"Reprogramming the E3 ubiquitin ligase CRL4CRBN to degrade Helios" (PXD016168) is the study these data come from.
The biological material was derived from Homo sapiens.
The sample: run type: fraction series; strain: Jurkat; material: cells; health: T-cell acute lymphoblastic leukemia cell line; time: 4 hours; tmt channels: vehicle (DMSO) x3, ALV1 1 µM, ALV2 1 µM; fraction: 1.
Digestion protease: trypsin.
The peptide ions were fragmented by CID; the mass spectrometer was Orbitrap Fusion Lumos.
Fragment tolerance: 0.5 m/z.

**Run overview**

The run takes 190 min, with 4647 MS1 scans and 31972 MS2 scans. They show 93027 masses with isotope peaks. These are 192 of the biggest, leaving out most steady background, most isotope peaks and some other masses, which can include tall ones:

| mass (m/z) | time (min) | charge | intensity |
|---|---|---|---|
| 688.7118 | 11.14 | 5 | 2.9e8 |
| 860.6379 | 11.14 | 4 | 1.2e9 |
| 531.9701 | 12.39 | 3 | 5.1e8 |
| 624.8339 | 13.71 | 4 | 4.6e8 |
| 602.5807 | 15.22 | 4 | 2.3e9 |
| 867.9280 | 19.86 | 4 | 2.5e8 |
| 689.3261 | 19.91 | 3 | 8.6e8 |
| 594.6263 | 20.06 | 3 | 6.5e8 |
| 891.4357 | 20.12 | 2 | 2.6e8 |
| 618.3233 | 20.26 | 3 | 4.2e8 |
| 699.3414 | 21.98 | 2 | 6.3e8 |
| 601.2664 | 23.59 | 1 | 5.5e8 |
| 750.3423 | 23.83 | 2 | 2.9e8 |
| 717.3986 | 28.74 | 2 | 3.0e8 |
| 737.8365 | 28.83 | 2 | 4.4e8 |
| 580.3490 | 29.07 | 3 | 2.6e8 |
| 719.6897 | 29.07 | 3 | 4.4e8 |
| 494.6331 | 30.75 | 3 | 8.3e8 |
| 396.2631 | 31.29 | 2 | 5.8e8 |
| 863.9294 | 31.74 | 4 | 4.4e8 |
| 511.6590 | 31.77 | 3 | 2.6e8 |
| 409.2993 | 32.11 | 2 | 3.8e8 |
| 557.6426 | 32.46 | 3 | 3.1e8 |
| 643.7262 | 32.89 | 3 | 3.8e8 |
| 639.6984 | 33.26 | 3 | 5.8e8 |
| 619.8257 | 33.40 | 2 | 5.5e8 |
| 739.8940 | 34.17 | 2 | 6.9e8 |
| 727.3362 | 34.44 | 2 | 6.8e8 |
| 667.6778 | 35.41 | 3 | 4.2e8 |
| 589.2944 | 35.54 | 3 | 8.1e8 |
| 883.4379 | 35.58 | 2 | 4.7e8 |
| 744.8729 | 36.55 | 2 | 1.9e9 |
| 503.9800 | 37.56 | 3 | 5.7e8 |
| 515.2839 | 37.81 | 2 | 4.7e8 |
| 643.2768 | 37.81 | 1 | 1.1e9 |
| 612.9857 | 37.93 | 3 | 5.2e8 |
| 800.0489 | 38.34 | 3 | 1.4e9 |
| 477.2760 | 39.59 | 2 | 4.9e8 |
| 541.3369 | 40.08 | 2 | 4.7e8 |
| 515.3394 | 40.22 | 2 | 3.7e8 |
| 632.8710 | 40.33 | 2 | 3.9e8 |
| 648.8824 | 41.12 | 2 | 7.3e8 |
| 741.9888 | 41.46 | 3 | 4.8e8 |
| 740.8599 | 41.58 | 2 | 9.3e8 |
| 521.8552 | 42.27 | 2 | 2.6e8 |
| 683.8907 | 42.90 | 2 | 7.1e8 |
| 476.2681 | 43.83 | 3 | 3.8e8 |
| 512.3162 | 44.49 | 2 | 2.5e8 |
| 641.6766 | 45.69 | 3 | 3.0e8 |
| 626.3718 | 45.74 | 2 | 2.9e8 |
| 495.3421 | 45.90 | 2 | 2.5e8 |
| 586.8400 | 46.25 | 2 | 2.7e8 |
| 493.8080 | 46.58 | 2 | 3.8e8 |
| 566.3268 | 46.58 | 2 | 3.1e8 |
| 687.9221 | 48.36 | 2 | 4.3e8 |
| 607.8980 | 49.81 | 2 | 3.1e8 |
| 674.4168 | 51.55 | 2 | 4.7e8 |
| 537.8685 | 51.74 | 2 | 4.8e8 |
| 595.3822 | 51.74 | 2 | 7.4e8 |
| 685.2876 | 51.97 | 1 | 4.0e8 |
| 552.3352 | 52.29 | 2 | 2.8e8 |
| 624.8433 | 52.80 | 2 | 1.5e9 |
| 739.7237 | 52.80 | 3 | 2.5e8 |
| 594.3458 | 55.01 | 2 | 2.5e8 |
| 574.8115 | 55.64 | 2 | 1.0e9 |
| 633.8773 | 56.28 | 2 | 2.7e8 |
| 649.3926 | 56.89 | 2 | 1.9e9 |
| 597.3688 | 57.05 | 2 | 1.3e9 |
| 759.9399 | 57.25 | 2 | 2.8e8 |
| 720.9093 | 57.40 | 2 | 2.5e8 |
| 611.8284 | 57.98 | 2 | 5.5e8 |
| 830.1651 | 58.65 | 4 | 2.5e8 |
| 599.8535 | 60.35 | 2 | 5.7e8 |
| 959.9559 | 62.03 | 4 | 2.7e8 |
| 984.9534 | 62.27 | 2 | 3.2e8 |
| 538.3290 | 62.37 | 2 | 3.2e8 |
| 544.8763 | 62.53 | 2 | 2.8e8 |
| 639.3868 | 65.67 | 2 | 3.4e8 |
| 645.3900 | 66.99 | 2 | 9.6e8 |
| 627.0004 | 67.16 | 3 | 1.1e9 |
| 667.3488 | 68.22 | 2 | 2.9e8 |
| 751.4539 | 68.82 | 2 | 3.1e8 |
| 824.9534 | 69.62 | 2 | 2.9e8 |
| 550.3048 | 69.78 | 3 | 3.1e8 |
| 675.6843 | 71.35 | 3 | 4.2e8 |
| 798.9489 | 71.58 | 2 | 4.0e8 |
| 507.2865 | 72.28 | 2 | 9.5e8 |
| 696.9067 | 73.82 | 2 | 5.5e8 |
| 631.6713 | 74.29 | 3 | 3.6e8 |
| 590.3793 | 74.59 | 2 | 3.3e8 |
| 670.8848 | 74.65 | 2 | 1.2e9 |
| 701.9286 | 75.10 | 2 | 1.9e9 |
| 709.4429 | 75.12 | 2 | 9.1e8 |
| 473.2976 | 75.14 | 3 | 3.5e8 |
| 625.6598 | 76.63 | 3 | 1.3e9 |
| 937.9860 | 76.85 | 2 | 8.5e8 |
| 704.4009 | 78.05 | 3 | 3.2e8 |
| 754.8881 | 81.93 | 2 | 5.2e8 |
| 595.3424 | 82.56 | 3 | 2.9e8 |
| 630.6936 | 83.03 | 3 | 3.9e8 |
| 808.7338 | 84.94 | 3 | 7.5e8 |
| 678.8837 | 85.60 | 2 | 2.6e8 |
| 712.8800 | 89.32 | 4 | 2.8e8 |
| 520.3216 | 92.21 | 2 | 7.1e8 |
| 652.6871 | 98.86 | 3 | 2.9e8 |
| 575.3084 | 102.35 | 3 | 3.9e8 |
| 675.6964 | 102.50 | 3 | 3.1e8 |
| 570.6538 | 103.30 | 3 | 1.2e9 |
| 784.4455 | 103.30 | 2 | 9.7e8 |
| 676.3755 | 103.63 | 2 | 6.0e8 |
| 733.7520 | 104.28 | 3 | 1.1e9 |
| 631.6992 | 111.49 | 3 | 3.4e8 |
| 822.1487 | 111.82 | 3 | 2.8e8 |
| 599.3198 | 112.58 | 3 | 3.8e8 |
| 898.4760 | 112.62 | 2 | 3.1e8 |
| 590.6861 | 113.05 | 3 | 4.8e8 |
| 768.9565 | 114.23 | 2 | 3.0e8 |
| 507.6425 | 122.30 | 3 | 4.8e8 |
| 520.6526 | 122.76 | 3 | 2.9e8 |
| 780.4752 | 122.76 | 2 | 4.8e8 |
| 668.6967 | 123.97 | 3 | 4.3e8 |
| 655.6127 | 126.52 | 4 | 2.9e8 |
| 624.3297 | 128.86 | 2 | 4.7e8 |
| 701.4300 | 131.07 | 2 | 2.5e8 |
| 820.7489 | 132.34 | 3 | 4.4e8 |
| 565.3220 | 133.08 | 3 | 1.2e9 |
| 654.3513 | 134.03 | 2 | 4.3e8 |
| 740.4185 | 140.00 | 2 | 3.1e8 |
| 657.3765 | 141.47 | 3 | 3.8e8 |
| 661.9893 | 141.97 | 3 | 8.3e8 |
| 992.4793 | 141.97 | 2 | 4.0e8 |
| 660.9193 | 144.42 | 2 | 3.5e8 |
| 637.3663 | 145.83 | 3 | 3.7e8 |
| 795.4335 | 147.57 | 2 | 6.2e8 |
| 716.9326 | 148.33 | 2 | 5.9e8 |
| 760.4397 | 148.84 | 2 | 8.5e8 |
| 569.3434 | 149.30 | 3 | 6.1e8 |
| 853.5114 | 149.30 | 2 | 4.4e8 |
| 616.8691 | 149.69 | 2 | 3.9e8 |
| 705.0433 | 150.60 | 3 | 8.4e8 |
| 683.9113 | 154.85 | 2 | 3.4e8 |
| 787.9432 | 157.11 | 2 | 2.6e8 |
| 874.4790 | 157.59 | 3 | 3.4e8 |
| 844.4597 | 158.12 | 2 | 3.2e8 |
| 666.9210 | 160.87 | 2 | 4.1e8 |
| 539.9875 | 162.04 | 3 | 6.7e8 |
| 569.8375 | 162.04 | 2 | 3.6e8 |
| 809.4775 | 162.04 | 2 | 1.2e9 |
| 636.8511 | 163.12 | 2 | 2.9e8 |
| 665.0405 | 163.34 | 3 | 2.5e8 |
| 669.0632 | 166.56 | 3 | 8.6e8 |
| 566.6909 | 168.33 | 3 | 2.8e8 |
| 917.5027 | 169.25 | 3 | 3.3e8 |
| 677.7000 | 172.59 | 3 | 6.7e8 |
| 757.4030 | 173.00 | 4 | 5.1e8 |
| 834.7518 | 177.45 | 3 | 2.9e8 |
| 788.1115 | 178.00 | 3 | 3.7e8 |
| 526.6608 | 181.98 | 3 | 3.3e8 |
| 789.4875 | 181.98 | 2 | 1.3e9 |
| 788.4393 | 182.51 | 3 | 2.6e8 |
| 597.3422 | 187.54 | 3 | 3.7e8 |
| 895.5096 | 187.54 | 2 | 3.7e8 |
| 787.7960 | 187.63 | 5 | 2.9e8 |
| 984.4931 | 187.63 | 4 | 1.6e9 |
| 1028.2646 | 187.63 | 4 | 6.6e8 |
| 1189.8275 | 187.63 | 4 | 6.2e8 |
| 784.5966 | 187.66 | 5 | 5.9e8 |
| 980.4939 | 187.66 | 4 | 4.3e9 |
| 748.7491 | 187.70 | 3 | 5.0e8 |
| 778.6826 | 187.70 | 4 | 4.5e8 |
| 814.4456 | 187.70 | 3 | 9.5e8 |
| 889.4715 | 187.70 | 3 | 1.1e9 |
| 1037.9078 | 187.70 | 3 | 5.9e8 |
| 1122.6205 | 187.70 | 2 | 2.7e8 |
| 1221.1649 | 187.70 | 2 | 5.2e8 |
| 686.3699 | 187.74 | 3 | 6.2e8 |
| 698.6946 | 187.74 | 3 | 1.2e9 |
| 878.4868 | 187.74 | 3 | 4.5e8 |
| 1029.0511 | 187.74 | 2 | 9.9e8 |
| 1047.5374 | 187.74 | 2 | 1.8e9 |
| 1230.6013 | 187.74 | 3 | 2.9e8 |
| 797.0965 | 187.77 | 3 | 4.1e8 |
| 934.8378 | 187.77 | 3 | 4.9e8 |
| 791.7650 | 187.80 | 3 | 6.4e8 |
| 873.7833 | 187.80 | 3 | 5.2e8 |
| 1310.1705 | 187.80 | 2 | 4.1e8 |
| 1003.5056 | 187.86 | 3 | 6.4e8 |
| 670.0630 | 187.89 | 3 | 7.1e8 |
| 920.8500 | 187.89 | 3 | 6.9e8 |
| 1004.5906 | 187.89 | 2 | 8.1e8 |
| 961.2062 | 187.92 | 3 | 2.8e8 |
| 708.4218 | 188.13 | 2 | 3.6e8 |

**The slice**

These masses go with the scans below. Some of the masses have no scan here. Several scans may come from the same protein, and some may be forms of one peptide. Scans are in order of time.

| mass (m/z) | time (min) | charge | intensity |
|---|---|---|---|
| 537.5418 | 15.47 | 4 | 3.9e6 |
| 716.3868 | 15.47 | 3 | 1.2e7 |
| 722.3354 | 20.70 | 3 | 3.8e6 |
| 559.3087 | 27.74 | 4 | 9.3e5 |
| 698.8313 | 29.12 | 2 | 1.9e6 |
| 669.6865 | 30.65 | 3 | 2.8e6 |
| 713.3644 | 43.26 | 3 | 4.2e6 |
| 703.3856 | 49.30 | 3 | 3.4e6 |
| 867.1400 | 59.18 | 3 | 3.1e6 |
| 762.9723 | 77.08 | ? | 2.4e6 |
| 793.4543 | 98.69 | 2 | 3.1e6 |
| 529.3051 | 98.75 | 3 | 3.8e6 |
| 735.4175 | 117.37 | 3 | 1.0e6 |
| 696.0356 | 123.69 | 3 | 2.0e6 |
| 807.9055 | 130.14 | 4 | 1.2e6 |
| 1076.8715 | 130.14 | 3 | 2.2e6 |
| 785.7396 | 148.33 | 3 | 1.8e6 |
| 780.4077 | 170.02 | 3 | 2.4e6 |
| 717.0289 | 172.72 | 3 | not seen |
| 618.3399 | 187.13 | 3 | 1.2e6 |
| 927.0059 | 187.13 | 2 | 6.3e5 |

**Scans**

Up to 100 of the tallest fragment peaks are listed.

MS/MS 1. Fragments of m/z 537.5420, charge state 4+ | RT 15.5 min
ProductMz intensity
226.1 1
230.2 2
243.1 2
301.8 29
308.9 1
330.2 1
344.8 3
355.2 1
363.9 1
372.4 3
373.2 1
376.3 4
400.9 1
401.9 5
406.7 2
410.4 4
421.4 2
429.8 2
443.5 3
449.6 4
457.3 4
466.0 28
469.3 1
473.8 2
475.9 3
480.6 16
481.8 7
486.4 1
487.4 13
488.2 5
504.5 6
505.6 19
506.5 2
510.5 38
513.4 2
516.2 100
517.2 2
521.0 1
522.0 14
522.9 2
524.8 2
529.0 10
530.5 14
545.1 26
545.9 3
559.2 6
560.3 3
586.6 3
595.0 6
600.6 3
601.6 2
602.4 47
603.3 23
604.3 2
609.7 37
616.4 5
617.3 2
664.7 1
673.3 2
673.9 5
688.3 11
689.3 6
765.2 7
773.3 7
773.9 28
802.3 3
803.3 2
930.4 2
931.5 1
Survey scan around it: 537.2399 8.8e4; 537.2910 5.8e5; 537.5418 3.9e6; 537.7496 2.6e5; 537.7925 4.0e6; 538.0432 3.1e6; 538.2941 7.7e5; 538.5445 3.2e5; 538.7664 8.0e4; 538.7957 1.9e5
Identified fragments: 376.3 [y1 +K(tmt)], 602.4 [y3 +PE], 301.8 [y3++], 480.6 [y4++ +K(tmt)], 545.1 [y5++ +E], 609.7 [y6++ +E], 559.2 [b3 +(tmt)-EEA], 688.3 [b4 +E], 802.3 [b5 +N], 930.4 [b6 +Q], 466.0 [b6++], 487.4 [y8+++ or y2-H2O], 530.5 [b7++ or y9+++], 560.3 [b3 isotope], 603.3 [y3 isotope], 689.3 [b4 isotope], 931.5 [b6 isotope]
Possible sequences:
1) (tmt)-EEAENQEEK(tmt)PEK(tmt) - 99%
Source protein: Chromodomain-helicase-DNA-binding protein 3 (CHD3, Q12873)

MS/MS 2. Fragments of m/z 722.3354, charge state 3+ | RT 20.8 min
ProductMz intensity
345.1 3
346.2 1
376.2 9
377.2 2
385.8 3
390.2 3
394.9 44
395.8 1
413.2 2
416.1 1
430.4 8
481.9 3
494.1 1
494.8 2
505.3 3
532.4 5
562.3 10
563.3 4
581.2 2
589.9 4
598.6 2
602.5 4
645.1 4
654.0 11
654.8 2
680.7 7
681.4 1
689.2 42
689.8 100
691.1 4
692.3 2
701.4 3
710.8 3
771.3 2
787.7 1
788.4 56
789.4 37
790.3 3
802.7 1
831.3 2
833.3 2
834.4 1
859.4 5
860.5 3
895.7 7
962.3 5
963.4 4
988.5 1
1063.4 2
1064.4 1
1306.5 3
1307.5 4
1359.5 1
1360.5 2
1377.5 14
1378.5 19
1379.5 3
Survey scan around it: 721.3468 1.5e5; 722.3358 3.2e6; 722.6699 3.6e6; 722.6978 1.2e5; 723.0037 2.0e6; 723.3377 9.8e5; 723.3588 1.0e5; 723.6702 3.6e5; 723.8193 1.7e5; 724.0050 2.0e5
Identified fragments: 376.2 [y1 +K(tmt)], 505.3 [y2 +E], 562.3 [y3 +G], 788.4 [y5 +PE], 394.9 [y5++], 859.4 [y6 +A], 430.4 [y6++], 602.5 [y9++ +TDQ], 390.2 [b1 +(tmt)-C(cam)], 833.3 [b5], 962.3 [b6 +E], 1063.4 [b7 +T], 532.4 [b7++], 589.9 [b8++ +D], 1306.5 [b9 +Q], 654.0 [b9++], 1377.5 [b10 +A], 689.8 [b10++], 377.2 [y1 isotope], 563.3 [y3 isotope], 789.4 [y5 isotope], 834.4 [b5 isotope], 860.5 [y6 isotope], 1064.4 [b7 isotope]
Possible sequences:
1) (tmt)-C(cam)PC(cam)DAETDQAPEGEK(tmt) - 99%
Source protein: Palmitoyltransferase ZDHHC6 (ZDHHC6, Q9H6R6)

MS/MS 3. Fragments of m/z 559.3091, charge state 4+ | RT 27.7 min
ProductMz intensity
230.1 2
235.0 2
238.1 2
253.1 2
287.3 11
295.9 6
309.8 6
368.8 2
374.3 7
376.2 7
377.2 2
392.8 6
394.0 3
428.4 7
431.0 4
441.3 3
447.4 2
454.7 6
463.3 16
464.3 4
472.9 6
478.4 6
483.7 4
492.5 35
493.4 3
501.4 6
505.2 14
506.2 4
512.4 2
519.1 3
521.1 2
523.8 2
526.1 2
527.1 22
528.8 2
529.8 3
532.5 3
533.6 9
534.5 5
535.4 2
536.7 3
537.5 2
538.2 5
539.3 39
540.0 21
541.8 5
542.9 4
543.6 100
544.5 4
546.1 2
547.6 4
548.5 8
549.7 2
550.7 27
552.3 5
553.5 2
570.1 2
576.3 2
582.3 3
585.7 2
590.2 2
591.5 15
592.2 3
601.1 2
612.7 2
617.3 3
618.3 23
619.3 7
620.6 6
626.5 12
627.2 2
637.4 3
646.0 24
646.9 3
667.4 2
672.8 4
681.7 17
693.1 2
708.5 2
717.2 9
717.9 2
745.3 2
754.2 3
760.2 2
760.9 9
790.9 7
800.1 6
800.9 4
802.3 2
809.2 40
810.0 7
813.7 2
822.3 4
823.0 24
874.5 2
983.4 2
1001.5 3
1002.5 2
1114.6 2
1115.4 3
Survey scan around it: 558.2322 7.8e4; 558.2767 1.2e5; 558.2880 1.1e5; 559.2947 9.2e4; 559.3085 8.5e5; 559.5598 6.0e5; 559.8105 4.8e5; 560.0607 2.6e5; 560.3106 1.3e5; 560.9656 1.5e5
Identified fragments: 376.2 [y1 +K(tmt)], 463.3 [y2 +S], 646.0 [y10++], 681.7 [y11++ +A], 717.2 [y12++ +A], 809.2 [y14++ +PS], 539.3 [y14+++], 505.2 [b2 +(tmt)-M(ox)Q], 618.3 [b3 +L], 1001.5 [b8], 1114.6 [b9 +L], 626.5 [b10++ +H], 492.5 [y7++ or b8-H2O++], 591.5 [b15+++ or y3], 464.3 [y2 isotope], 506.2 [b2 isotope], 619.3 [b3 isotope], 1002.5 [b8 isotope]
Possible sequences:
1) (tmt)-M(ox)QLPSAAGLHPTGHQSK(tmt) - 99%
Source protein: Ribosome biogenesis regulatory protein homolog (RRS1, Q15050)

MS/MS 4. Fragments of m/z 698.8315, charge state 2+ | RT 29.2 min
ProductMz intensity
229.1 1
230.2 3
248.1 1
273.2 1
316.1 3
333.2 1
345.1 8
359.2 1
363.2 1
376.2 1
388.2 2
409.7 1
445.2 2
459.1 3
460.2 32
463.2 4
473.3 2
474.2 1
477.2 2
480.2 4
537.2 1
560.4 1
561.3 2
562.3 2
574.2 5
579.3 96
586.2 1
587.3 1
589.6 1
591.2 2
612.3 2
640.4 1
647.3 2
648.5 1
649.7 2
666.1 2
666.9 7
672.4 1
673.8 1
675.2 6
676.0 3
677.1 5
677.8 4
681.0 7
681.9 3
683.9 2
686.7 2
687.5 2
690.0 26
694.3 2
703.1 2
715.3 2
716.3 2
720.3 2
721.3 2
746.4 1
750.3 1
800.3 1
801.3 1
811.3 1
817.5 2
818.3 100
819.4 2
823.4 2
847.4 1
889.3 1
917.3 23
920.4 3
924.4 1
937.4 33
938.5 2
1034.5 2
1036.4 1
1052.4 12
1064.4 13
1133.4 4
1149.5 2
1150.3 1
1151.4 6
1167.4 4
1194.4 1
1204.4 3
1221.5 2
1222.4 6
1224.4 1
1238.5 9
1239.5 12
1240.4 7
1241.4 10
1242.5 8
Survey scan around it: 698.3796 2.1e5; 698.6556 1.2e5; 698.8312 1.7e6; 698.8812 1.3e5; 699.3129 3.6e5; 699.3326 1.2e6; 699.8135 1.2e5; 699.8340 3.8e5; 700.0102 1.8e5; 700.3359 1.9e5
Identified fragments: 480.2 [y4], 579.3 [y5 +V], 823.4 [y7 +ED], 937.4 [y8 +N], 1052.4 [y9 +D], 345.1 [b1 +(tmt)-D], 460.2 [b2 +D], 574.2 [b3 +N], 818.3 [b5 +ED], 917.3 [b6 +V], 1064.4 [b7 +F], 1151.4 [b8 +S], 1222.4 [b9 +A], 316.1 [y3-NH3], 463.2 [y4-NH3], 561.3 [y5-H2O], 920.4 [y8-NH3], 1133.4 [b8-H2O], 1204.4 [b9-H2O], 675.2 [a4], 690.0 [precursor-H2O++], 819.4 [b5 isotope], 938.5 [y8 isotope]
Possible sequences:
1) (tmt)-DDNEDVFSAR - 99%
Source protein: Centrosome-associated protein 350 (CEP350, Q5VT06)

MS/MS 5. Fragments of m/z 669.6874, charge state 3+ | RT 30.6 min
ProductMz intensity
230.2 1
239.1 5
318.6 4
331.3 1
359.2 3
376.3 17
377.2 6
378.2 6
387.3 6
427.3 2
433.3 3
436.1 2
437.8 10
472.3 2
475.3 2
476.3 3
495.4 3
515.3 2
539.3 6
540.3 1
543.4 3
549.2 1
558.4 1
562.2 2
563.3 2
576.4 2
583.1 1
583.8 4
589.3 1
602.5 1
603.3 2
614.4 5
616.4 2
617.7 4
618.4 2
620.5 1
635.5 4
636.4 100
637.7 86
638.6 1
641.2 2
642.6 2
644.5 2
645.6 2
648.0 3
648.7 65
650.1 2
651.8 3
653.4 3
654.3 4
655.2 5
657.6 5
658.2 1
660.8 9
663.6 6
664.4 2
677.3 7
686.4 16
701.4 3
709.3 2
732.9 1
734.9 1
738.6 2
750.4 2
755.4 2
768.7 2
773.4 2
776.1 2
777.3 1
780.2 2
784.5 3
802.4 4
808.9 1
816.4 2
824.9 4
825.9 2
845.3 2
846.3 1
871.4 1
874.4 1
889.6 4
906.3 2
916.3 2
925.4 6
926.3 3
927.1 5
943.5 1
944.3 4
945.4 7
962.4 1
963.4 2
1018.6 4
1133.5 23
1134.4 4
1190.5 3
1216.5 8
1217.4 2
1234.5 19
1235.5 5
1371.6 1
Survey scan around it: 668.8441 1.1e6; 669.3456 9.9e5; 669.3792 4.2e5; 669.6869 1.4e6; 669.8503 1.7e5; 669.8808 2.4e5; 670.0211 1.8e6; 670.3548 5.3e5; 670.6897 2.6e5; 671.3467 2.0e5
Identified fragments: 376.3 [y1 +K(tmt)], 539.3 [y2 +Y], 636.4 [y3 +P], 773.4 [y4 +H], 387.3 [y4++], 437.8 [y5++ +T], 495.4 [y6++ +D], 824.9 [y13++], 543.4 [b3 +(tmt)-ELA], 614.4 [b4 +A], 701.4 [b5 +S], 802.4 [b6 +T], 889.6 [b7 +S], 1018.6 [b8 +E], 1133.5 [b9 +D], 1234.5 [b10 +T], 686.4 [b11++ +H], 784.5 [b6-H2O], 677.3 [b11-H2O++], 377.2 [y1 isotope], 540.3 [y2 isotope], 1134.4 [b9 isotope], 1235.5 [b10 isotope]
Possible sequences:
1) (tmt)-ELAASTSEDTHPYK(tmt) - 99%
Source protein: Calcineurin-binding protein cabin-1 (CABIN1, Q9Y6J0)

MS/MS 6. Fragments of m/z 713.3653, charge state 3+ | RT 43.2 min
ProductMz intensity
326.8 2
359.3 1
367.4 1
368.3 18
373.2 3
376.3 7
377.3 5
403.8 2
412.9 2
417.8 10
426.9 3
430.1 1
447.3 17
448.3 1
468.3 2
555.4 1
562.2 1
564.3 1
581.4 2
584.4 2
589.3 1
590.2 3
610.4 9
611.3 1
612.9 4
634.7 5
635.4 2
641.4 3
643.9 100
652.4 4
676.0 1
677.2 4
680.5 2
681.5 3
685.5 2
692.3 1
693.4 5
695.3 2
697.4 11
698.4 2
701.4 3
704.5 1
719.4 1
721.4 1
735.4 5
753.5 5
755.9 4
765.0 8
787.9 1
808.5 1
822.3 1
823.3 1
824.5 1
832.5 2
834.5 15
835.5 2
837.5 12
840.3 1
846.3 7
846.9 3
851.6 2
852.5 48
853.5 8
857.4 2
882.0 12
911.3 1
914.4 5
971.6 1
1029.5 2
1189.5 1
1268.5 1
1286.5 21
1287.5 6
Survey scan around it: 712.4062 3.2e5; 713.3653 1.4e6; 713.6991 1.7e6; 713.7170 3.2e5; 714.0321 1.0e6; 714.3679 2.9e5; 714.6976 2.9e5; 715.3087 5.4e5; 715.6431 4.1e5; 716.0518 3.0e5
Identified fragments: 376.3 [y1 +K(tmt)], 447.3 [y2 +A], 610.4 [y3 +Y], 697.4 [y4 +S], 857.4 [y5 +C(cam)], 914.4 [y6 +G], 1029.5 [y7 +D], 1189.5 [y8 +C(cam)], 1286.5 [y9 +P], 643.9 [y9++], 693.4 [y10++ +V], 581.4 [b3 +(tmt)-HTL], 652.4 [b4 +A], 753.5 [b5 +T], 852.5 [b6 +V], 426.9 [b6++], 612.9 [b9++ +PC(cam)D], 641.4 [b10++ +G], 765.0 [b12++ +C(cam)S], 846.3 [b13++ +Y], 882.0 [b14++ +A], 634.7 [y9-H2O++], 368.3 [b5-H2O++], 834.5 [b6-H2O], 417.8 [b6-H2O++], 755.9 [b12-H2O++], 837.5 [b13-H2O++], 448.3 [y2 isotope], 611.3 [y3 isotope], 698.4 [y4 isotope], 835.5 [b6-H2O isotope], 853.5 [b6 isotope], 1287.5 [y9 isotope]
Possible sequences:
1) (tmt)-HTLATVPC(cam)DGC(cam)SYAK(tmt) - 99%
Source protein: Protein-lysine N-methyltransferase SMYD4 (SMYD4, Q8IYR2)

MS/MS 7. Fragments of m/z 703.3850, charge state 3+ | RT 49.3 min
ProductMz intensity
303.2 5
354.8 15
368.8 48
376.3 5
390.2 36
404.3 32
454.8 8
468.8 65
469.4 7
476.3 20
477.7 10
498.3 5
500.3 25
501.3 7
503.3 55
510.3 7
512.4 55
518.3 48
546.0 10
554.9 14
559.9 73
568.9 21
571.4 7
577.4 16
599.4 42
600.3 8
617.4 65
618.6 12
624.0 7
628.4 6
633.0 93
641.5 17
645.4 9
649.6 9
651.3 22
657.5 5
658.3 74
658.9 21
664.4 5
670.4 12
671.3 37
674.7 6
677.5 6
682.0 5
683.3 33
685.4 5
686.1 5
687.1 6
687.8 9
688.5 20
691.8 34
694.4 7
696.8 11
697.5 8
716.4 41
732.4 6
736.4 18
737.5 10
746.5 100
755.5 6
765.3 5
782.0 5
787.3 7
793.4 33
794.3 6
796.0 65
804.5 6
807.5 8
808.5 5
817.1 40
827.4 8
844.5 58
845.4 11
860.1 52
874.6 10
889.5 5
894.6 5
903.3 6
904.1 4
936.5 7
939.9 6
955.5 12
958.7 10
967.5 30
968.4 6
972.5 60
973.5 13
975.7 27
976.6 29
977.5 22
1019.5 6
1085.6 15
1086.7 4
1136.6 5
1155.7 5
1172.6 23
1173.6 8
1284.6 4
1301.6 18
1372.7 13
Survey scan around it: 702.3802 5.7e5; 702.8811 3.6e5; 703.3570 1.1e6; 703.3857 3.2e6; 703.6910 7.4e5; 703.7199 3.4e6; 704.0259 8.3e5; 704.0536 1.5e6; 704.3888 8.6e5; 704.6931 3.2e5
Identified fragments: 303.2 [y2 +QR], 390.2 [y3 +S], 518.3 [y4 +Q], 617.4 [y5 +V], 716.4 [y6 +V], 844.5 [y7 +Q], 972.5 [y8 +Q], 1085.6 [y9 +L], 1172.6 [y10 +S], 1301.6 [y11 +E], 651.3 [y11++], 1372.7 [y12 +A], 687.1 [y12++], 755.5 [y13++ +H], 500.3 [b3 +(tmt)-AAQ], 599.4 [b4 +V], 736.4 [b5 +H], 368.8 [b5++], 807.5 [b6 +A], 404.3 [b6++], 936.5 [b7 +E], 468.8 [b7++], 512.4 [b8++ +S], 1136.6 [b9 +L], 568.9 [b9++], 633.0 [b10++ +Q], 746.5 [b12++ +QV], 796.0 [b13++ +V], 860.1 [b14++ +Q], 967.5 [b16++ +SQ], 827.4 [y7-NH3], 955.5 [y8-NH3], 1155.7 [y10-NH3], 1284.6 [y11-NH3], 559.9 [b9-H2O++], 958.7 [b16-H2O++], 571.4 [a4], 737.5 [b5 isotope], 808.5 [b6 isotope], 845.4 [y7 isotope], 973.5 [y8 isotope], 1086.7 [y9 isotope], 1173.6 [y10 isotope]
Possible sequences:
1) (tmt)-AAQVHAESLQQVVQSQR - 99%
Source protein: Centrosome-associated protein 350 (CEP350, Q5VT06)

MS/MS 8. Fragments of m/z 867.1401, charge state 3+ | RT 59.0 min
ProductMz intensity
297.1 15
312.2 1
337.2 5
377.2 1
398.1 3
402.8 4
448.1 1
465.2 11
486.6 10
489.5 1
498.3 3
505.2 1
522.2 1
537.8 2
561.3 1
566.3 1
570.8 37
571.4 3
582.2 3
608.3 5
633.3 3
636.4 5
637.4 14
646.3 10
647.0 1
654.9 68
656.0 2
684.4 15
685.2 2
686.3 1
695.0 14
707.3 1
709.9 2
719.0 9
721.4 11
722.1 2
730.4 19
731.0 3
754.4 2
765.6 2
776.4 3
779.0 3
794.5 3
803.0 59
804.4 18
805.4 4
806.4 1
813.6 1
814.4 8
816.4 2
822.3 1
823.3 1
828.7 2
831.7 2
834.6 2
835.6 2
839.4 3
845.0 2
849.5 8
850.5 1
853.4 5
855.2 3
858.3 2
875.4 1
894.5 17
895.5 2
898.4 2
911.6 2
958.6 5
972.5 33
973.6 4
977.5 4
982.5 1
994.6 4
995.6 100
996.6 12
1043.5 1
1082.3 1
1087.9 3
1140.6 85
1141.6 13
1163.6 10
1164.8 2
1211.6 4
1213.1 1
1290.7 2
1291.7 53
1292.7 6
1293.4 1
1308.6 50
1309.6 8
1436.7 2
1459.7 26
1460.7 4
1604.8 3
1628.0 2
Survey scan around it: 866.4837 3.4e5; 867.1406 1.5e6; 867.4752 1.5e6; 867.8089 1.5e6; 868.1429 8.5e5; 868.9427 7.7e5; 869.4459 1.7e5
Identified fragments: 636.4 [y6], 804.4 [y8 +PA], 402.8 [y8++], 972.5 [y10 +PA], 486.6 [y10++], 1140.6 [y12 +PA], 570.8 [y12++], 1211.6 [y13 +A], 1308.6 [y14 +P], 654.9 [y14++], 719.0 [y15++ +Q], 754.4 [y16++ +A], 1604.8 [y17 +P], 803.0 [y17++], 853.4 [y18++ +T], 958.6 [y20++ +PL], 684.4 [b4], 894.5 [b6 +PL], 995.6 [b7 +T], 1163.6 [b9 +PA], 1291.7 [b10 +Q], 695.0 [b11++ +P], 1459.7 [b12 +A], 730.4 [b12++], 779.0 [b13++ +P], 1628.0 [b14 +A], 814.4 [b14++], 977.5 [b7-H2O], 721.4 [b12-H2O++], 685.2 [b4 isotope], 895.5 [b6 isotope], 996.6 [b7 isotope], 1141.6 [y12 isotope], 1164.8 [b9 isotope], 1292.7 [b10 isotope], 1309.6 [y14 isotope], 1460.7 [b12 isotope]
Possible sequences:
1) (tmt)-QQPTPLTPAQPAPAPAPATTTGTR - 99%
Source protein: Calcineurin-binding protein cabin-1 (CABIN1, Q9Y6J0)

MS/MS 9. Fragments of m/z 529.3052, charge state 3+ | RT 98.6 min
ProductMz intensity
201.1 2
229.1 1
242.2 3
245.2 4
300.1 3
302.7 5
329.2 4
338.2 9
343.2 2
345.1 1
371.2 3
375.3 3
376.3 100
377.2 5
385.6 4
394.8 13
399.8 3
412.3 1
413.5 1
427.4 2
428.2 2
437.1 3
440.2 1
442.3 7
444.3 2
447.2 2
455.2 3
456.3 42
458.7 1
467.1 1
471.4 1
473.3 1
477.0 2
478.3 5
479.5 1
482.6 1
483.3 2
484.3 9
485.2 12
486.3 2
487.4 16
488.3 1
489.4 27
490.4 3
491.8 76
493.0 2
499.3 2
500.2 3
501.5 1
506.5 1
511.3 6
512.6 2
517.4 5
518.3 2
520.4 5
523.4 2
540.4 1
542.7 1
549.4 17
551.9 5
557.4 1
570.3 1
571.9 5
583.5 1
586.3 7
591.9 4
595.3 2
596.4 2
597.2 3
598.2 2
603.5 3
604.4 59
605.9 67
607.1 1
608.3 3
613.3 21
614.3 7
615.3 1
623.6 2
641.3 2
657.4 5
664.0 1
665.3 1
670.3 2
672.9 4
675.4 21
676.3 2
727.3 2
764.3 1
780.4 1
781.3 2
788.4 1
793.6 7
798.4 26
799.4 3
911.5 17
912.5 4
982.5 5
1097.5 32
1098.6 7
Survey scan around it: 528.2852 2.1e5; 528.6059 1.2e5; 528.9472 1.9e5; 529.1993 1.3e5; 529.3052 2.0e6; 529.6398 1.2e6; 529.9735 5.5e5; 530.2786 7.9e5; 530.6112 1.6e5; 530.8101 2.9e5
Identified fragments: 376.3 [y1 +K(tmt)], 489.4 [y2 +L], 245.2 [y2++], 604.4 [y3 +D], 302.7 [y3++], 675.4 [y4 +A], 338.2 [y4++], 394.8 [y5++ +I], 487.4 [y7++ +GQ], 551.9 [y8++ +E], 608.3 [y9++ +L], 672.9 [y10++ +E], 242.2 [b2 +LQ], 371.2 [b3 +E], 484.3 [b4 +L], 613.3 [b5 +E], 798.4 [b7 +GQ], 399.8 [b7++], 911.5 [b8 +I], 456.3 [b8++], 982.5 [b9 +A], 491.8 [b9++], 1097.5 [b10 +D], 549.4 [b10++], 605.9 [b11++ +L], 657.4 [y4-H2O], 447.2 [b8-H2O++], 377.2 [y1 isotope], 490.4 [y2 isotope], 614.3 [b5 isotope], 676.3 [y4 isotope], 799.4 [b7 isotope], 912.5 [b8 isotope], 1098.6 [b10 isotope]
Possible sequences:
1) LQELEGQIADLK(tmt) - 99%
Source protein: Chromosome-associated kinesin KIF4A (KIF4A, O95239) (or a close relative)

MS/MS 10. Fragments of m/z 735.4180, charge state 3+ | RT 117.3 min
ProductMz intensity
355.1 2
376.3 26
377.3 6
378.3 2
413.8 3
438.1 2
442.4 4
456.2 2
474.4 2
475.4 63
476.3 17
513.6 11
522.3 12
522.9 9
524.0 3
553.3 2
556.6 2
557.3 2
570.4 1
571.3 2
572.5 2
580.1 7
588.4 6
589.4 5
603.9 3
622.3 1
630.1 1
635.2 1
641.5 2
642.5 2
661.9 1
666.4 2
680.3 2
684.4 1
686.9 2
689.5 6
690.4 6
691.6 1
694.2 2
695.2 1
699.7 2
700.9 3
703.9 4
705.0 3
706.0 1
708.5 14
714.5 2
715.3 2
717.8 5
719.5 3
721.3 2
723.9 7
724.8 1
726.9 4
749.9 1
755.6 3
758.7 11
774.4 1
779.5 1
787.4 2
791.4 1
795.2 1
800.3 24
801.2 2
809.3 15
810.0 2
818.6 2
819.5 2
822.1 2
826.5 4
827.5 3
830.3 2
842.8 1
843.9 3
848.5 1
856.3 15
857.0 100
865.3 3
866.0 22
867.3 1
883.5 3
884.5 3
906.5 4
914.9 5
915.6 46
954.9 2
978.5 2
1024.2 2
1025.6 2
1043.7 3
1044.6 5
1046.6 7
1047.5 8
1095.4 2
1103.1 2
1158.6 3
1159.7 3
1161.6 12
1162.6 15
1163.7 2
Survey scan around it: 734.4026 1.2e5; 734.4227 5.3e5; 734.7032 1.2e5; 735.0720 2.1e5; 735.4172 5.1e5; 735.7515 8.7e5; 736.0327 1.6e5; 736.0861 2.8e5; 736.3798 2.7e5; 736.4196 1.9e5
Identified fragments: 376.3 [y1 +K(tmt)], 475.4 [y2 +V], 588.4 [y3 +L], 689.5 [y4 +T], 818.6 [y5 +E], 1043.7 [y7 +PQ], 522.3 [y7++], 1158.6 [y8 +D], 442.4 [b2 +(tmt)-VL], 641.5 [b4 +AQ], 755.6 [b5 +N], 826.5 [b6 +A], 883.5 [b7 +G], 1046.6 [b8 +Y], 1161.6 [b9 +D], 758.7 [b12++ +PQE], 809.3 [b13++ +T], 377.3 [y1 isotope], 476.3 [y2 isotope], 819.5 [y5 isotope]
Possible sequences:
1) (tmt)-VLAQNAGYDPQETLVK(tmt) - 99%
Source protein: T-complex protein 1 subunit zeta-2 (CCT6B, Q92526)

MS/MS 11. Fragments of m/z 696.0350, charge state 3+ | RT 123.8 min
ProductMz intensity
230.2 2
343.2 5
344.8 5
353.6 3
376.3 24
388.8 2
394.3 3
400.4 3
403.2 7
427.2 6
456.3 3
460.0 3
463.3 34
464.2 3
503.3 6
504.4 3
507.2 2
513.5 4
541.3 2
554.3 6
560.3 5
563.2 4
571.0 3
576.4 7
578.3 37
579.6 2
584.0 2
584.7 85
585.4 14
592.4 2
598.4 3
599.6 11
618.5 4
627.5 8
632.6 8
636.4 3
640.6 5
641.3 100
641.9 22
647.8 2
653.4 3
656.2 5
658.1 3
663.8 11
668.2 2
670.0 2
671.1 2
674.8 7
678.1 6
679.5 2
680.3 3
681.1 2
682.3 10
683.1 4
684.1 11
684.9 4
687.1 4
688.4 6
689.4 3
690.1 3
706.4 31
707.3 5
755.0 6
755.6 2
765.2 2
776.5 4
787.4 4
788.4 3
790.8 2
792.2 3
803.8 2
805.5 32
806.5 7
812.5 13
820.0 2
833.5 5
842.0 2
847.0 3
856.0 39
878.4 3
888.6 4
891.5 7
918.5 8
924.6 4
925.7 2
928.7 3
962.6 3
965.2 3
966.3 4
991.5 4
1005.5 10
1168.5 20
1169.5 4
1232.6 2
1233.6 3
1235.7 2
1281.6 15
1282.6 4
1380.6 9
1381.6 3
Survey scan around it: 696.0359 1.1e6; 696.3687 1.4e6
Identified fragments: 376.3 [y1 +K(tmt)], 463.3 [y2 +S], 578.3 [y3 +D], 706.4 [y4 +Q], 805.5 [y5 +V], 918.5 [y6 +I], 541.3 [y7++ +Y], 598.4 [y8++ +N], 891.5 [b6], 1005.5 [b7 +N], 503.3 [b7++], 1168.5 [b8 +Y], 584.7 [b8++], 1281.6 [b9 +I], 641.3 [b9++], 1380.6 [b10 +V], 812.5 [b12++ +QD], 856.0 [b13++ +S], 560.3 [y3-H2O], 688.4 [y4-H2O], 787.4 [y5-H2O], 682.3 [b10-H2O++ or b10-NH3++], 464.2 [y2 isotope], 707.3 [y4 isotope], 806.5 [y5 isotope], 1169.5 [b8 isotope], 1282.6 [b9 isotope], 1381.6 [b10 isotope]
Possible sequences:
1) (tmt)-SLSDC(cam)VNYIVQDSK(tmt) - 99%
Source protein: Inhibitor of nuclear factor kappa-B kinase subunit alpha (CHUK, O15111)

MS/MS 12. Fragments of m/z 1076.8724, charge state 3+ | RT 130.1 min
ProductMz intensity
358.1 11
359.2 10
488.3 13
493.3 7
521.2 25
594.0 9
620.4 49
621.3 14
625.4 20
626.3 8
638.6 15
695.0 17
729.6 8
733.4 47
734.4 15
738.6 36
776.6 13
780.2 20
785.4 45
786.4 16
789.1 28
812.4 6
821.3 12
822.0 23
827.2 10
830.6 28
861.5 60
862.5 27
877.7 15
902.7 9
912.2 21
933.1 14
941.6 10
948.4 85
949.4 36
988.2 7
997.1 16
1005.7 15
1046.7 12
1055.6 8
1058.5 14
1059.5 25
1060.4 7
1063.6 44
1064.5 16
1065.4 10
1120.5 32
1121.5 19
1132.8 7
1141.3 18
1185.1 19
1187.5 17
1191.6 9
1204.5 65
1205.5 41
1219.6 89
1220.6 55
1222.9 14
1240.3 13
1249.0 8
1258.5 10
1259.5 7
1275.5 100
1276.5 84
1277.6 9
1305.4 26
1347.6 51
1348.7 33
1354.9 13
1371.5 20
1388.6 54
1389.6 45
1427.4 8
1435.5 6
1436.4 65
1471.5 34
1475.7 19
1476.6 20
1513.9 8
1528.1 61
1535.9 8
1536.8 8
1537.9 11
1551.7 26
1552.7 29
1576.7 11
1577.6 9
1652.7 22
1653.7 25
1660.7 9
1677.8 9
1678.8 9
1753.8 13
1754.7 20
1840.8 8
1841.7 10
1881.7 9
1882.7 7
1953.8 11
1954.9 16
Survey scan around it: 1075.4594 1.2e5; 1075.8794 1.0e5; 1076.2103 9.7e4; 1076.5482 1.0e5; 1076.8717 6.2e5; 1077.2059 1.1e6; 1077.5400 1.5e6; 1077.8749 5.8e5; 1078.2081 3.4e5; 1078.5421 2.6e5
Identified fragments: 359.2 [y3 +AIR], 488.3 [y4 +E], 625.4 [y5 +H], 785.4 [y6 +C(cam)], 948.4 [y7 +Y], 1204.5 [y9 +QQ], 1275.5 [y10 +A], 1388.6 [y11 +L], 695.0 [y11++], 1551.7 [y12 +Y], 776.6 [y12++], 1652.7 [y13 +T], 1753.8 [y14 +T], 877.7 [y14++], 1881.7 [y15 +Q], 941.6 [y15++], 1005.7 [y16++ +Q], 1249.0 [y21++], 1305.4 [y22++ +L], 1354.9 [y23++ +V], 1436.4 [y24++ +Y], 358.1 [b1 +(tmt)-Q], 521.2 [b2 +Y], 620.4 [b3 +V], 733.4 [b4 +L], 861.5 [b5 +Q], 1063.6 [b7 +SD], 1120.5 [b8 +G], 1219.6 [b9 +V], 1347.6 [b10 +Q], 1475.7 [b11 +Q], 738.6 [b11++], 1576.7 [b12 +T], 789.1 [b12++], 1677.8 [b13 +T], 1840.8 [b14 +Y], 1953.8 [b15 +L], 1435.5 [b22++], 1471.5 [b23++ +A], 1528.1 [b24++ +I], 1058.5 [y8-H2O], 1059.5 [y8-NH3], 1187.5 [y9-NH3], 1258.5 [y10-NH3], 493.3 [a2], 1141.3 [b18++ or y19++], 1371.5 [b21++ or y11-NH3], 621.3 [b3 isotope], 626.3 [y5 isotope], 734.4 [b4 isotope], 786.4 [y6 isotope], 862.5 [b5 isotope], 949.4 [y7 isotope], 1060.4 [y8-NH3 isotope], 1064.5 [b7 isotope], 1121.5 [b8 isotope], 1205.5 [y9 isotope], 1220.6 [b9 isotope], 1259.5 [y10-NH3 isotope], 1276.5 [y10 isotope], 1348.7 [b10 isotope], 1389.6 [y11 isotope], 1476.6 [b11 isotope], 1552.7 [y12 isotope], 1577.6 [b12 isotope], 1653.7 [y13 isotope], 1678.8 [b13 isotope], 1841.7 [b14 isotope], 1882.7 [y15 isotope], 1954.9 [b15 isotope]
Possible sequences:
1) (tmt)-QYVLQSDGVQQTTYLAQQYC(cam)HEAIR - 99%
Source protein: All trans-polyprenyl-diphosphate synthase PDSS1 (PDSS1, Q5T2R2)

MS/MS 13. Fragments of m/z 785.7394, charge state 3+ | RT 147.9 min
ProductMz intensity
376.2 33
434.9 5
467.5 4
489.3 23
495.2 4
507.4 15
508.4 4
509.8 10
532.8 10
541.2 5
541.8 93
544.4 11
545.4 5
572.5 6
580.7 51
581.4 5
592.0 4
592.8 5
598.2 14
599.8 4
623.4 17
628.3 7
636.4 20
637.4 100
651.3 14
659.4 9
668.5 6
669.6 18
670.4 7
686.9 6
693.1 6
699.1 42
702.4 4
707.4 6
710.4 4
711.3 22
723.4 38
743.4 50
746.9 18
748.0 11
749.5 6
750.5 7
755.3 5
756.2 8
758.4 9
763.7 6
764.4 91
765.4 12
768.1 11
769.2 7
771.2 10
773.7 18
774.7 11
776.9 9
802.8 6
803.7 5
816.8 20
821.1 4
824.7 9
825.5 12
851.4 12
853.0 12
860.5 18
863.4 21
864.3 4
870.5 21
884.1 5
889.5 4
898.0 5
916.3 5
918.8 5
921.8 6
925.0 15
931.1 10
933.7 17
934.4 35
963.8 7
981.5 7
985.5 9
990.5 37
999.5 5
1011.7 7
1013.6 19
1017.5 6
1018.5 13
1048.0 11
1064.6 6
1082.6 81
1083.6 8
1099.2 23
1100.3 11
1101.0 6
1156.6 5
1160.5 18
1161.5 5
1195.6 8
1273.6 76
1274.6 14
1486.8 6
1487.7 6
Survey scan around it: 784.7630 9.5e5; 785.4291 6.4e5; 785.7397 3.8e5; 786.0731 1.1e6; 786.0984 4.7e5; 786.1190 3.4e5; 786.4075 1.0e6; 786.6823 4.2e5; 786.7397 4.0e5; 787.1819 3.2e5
Identified fragments: 376.2 [y1 +K(tmt)], 489.3 [y2 +L], 636.4 [y3 +M(ox)], 723.4 [y4 +S], 870.5 [y5 +F], 985.5 [y6 +D], 1082.6 [y7 +P], 541.8 [y7++], 1195.6 [y8 +L], 711.3 [y10++ +PE], 746.9 [y11++ +A], 853.0 [y13++ +PD], 931.1 [y14++ +R], 999.5 [y15++ +H], 1048.0 [y16++ +P], 699.1 [y16+++], 495.2 [b4], 651.3 [b5 +R], 863.4 [b7 +PD], 934.4 [b8 +A], 1160.5 [b10 +PE], 580.7 [b10++], 1273.6 [b11 +L], 637.4 [b11++], 743.4 [b13++ +PD], 816.8 [b14++ +F], 860.5 [b15++ +S], 933.7 [b16++ +M(ox)], 990.5 [b17++ +L], 1064.6 [y7-H2O], 507.4 [b9-H2O++], 628.3 [b11-H2O++], 851.4 [b15-H2O++], 925.0 [b16-H2O++], 864.3 [b7 isotope], 1083.6 [y7 isotope], 1161.5 [b10 isotope], 1274.6 [b11 isotope]
Possible sequences:
1) (ac)-AFPHRPDAPELPDFSM(ox)LK(tmt) - 99%
Source protein: Vacuolar protein sorting-associated protein 33B (VPS33B, Q9H267)

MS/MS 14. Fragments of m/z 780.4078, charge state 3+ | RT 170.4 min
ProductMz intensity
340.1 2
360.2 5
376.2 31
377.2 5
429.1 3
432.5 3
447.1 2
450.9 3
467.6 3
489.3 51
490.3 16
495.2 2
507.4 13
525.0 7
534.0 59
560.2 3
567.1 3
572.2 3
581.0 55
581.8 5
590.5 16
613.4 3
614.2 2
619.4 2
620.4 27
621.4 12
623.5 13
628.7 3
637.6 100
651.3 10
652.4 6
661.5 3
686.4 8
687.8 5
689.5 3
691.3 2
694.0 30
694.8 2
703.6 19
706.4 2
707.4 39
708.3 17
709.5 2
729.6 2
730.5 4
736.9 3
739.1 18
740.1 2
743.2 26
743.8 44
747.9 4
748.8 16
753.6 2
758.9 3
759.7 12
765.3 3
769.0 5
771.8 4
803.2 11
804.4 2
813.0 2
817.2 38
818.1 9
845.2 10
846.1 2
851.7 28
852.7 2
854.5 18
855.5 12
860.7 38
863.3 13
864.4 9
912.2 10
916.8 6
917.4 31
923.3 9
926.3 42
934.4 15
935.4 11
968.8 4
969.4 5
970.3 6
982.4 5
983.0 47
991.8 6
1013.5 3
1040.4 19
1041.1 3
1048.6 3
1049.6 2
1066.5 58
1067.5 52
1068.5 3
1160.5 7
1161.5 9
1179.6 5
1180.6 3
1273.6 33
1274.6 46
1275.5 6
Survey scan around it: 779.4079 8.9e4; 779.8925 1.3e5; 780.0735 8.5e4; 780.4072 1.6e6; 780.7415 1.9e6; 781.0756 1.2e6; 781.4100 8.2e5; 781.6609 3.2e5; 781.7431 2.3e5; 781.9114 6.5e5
Against scan 13, this peptide measures about 15.99 Da lighter. The peaks in common include scan 13's b10++, b11, b11++, b13++, b14++, b15++, y1 and y2. Moved by the same mass, divided by the ion's charge: that scan's b17++ to 983.0, y3 to 620.4, y4 to 707.4, y5 to 854.5, y6 to 969.4.
Identified fragments: 376.2 [y1 +K(tmt)], 489.3 [y2 +L], 620.4 [y3 +M], 707.4 [y4 +S], 854.5 [y5 +F], 969.4 [y6 +D], 1066.5 [y7 +P], 534.0 [y7++], 1179.6 [y8 +L], 590.5 [y8++], 703.6 [y10++ +PE], 739.1 [y11++ +A], 845.2 [y13++ +PD], 923.3 [y14++ +R], 1040.4 [y16++ +PH], 694.0 [y16+++], 495.2 [b4], 651.3 [b5 +R], 863.3 [b7 +PD], 934.4 [b8 +A], 1160.5 [b10 +PE], 581.0 [b10++], 1273.6 [b11 +L], 637.6 [b11++], 743.8 [b13++ +PD], 817.2 [b14++ +F], 860.7 [b15++ +S], 926.3 [b16++ +M], 983.0 [b17++ +L], 340.1 [b3-H2O], 1013.5 [b9-H2O], 507.4 [b9-H2O++], 377.2 [y1 isotope], 490.3 [y2 isotope], 621.4 [y3 isotope], 708.3 [y4 isotope], 855.5 [y5 isotope], 864.4 [b7 isotope], 935.4 [b8 isotope], 1180.6 [y8 isotope]
Possible sequences:
1) (ac)-AFPHRPDAPELPDFSMLK(tmt) - 99%
Source protein: Vacuolar protein sorting-associated protein 33B (VPS33B, Q9H267)

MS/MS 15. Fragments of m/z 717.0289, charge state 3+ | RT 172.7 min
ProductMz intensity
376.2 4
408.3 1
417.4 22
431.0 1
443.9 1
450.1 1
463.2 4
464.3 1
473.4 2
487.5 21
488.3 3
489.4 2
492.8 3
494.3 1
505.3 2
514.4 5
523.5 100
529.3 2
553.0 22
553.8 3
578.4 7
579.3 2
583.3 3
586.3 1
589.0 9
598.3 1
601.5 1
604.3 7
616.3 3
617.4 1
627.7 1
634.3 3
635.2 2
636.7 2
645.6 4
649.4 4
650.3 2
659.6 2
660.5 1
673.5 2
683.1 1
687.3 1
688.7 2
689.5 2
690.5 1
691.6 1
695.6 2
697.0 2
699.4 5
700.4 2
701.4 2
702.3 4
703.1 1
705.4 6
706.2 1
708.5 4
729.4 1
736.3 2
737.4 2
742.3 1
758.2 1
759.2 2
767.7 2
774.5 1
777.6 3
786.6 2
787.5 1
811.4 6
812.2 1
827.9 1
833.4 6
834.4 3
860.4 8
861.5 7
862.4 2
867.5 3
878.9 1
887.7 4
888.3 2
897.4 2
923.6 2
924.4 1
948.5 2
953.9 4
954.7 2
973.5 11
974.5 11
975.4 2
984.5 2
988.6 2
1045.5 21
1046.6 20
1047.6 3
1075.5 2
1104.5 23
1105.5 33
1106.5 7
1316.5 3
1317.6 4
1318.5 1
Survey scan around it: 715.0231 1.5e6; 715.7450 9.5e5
Identified fragments: 376.2 [y1 +K(tmt)], 463.2 [y2 +S], 578.4 [y3 +D], 649.4 [y4 +A], 736.3 [y5 +S], 833.4 [y6 +P], 417.4 [y6++], 1045.5 [y8 +PD], 523.5 [y8++], 589.0 [y9++ +M], 867.5 [y14++], 634.3 [b3 +(tmt)-WSM], 860.4 [b5 +PE], 973.5 [b6 +L], 487.5 [b6++], 1104.5 [b7 +M], 553.0 [b7++], 1316.5 [b9 +PD], 616.3 [b3-H2O], 464.3 [y2 isotope], 579.3 [y3 isotope], 617.4 [b3-H2O isotope], 635.2 [b3 isotope], 650.3 [y4 isotope], 834.4 [y6 isotope]
Possible sequences:
1) (tmt)-WSMPELMPDPSADSK(tmt) - 99%
Source protein: Chromodomain-helicase-DNA-binding protein 3 (CHD3, Q12873)

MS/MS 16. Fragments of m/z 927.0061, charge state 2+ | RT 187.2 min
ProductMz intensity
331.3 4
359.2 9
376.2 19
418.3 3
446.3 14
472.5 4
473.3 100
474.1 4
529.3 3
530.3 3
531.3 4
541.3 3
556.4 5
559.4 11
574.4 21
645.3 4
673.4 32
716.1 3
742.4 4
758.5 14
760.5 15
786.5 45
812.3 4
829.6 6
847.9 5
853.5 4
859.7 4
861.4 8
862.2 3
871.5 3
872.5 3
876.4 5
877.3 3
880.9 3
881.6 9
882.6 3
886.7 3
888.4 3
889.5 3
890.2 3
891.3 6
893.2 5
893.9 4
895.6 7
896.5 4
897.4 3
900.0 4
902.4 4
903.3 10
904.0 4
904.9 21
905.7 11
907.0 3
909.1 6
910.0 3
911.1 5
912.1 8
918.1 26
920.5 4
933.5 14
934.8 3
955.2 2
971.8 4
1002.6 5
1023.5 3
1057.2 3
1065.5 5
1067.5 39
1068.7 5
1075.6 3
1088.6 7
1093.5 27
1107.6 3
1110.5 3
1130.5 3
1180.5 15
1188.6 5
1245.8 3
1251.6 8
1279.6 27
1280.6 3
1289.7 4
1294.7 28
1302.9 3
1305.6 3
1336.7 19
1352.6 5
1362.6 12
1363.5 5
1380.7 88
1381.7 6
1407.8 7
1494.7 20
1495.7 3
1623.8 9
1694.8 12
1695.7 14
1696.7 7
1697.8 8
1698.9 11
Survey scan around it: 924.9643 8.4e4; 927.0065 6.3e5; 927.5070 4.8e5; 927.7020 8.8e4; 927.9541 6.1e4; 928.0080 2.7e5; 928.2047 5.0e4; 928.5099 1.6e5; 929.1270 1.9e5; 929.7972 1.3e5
Identified fragments: 376.2 [y1 +K(tmt)], 473.3 [y2 +P], 574.4 [y3 +T], 760.5 [y4 +W], 920.5 [y5 +C(cam)], 1067.5 [y6 +F], 1180.5 [y7 +L], 1294.7 [y8 +N], 1407.8 [y9 +I], 1494.7 [y10 +S], 359.2 [b1 +(tmt)-E], 446.3 [b2 +S], 559.4 [b3 +I], 673.4 [b4 +N], 786.5 [b5 +L], 933.5 [b6 +F], 1093.5 [b7 +C(cam)], 1279.6 [b8 +W], 1380.7 [b9 +T], 556.4 [y3-H2O], 742.4 [y4-H2O], 902.4 [y5-H2O], 541.3 [b3-H2O], 1362.6 [b9-H2O], 331.3 [a1], 418.3 [a2], 531.3 [a3], 645.3 [a4], 758.5 [a5], 1065.5 [a7], 1251.6 [a8], 918.1 [precursor-H2O++], 474.1 [y2 isotope], 1068.7 [y6 isotope], 1280.6 [b8 isotope], 1363.5 [b9-H2O isotope], 1381.7 [b9 isotope], 1495.7 [y10 isotope]
Possible sequences:
1) (tmt)-ESINLFC(cam)WTPK(tmt) - 99%
Source protein: TBC domain-containing protein kinase-like protein (TBCK, Q8TEA7)

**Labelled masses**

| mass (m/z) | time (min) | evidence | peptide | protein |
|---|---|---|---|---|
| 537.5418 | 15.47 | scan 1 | (tmt)-EEAENQEEK(tmt)PEK(tmt) | CHD3 |
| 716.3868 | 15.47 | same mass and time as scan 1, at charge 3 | (tmt)-EEAENQEEK(tmt)PEK(tmt) | CHD3 |
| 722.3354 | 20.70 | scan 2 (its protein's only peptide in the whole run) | (tmt)-C(cam)PC(cam)DAETDQAPEGEK(tmt) | ZDHHC6 (rests on one peptide) |
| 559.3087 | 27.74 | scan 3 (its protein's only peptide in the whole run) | (tmt)-M(ox)QLPSAAGLHPTGHQSK(tmt) | RRS1 (rests on one peptide) |
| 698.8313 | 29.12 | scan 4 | (tmt)-DDNEDVFSAR | CEP350 |
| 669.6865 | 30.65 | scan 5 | (tmt)-ELAASTSEDTHPYK(tmt) | CABIN1 |
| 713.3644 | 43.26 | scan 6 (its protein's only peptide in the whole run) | (tmt)-HTLATVPC(cam)DGC(cam)SYAK(tmt) | SMYD4 (rests on one peptide) |
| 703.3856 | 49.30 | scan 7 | (tmt)-AAQVHAESLQQVVQSQR | CEP350 |
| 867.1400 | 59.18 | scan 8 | (tmt)-QQPTPLTPAQPAPAPAPATTTGTR | CABIN1 |
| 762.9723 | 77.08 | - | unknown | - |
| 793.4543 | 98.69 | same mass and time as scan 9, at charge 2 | LQELEGQIADLK(tmt) | KIF4A (or a close relative) |
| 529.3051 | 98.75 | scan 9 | LQELEGQIADLK(tmt) | KIF4A (or a close relative) |
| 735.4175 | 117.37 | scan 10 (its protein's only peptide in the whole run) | (tmt)-VLAQNAGYDPQETLVK(tmt) | CCT6B (rests on one peptide) |
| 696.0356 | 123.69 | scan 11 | (tmt)-SLSDC(cam)VNYIVQDSK(tmt) | CHUK |
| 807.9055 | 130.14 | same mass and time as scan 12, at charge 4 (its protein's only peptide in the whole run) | (tmt)-QYVLQSDGVQQTTYLAQQYC(cam)HEAIR | PDSS1 (rests on one peptide) |
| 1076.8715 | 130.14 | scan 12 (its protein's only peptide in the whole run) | (tmt)-QYVLQSDGVQQTTYLAQQYC(cam)HEAIR | PDSS1 (rests on one peptide) |
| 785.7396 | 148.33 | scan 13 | (ac)-AFPHRPDAPELPDFSM(ox)LK(tmt) | VPS33B |
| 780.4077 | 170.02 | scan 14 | (ac)-AFPHRPDAPELPDFSMLK(tmt) | VPS33B |
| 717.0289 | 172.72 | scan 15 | (tmt)-WSMPELMPDPSADSK(tmt) | CHD3 |
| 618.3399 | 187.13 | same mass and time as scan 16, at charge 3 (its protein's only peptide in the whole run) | (tmt)-ESINLFC(cam)WTPK(tmt) | TBCK (rests on one peptide) |
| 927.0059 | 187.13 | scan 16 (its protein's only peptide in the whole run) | (tmt)-ESINLFC(cam)WTPK(tmt) | TBCK (rests on one peptide) |

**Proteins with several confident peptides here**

- Scans 1 and 15: 2 peptides of Chromodomain-helicase-DNA-binding protein 3 (CHD3, Q12873). These scans cover residues 1512-1526 and 1574-1585 of its 2000 residues.
- Scans 4 and 7: 2 peptides of Centrosome-associated protein 350 (CEP350, Q5VT06). These scans cover residues 883-892 and 1405-1421 of its 3117 residues.
- Scans 5 and 8: 2 peptides of Calcineurin-binding protein cabin-1 (CABIN1, Q9Y6J0). These scans cover residues 923-936 and 1808-1831 of its 2220 residues.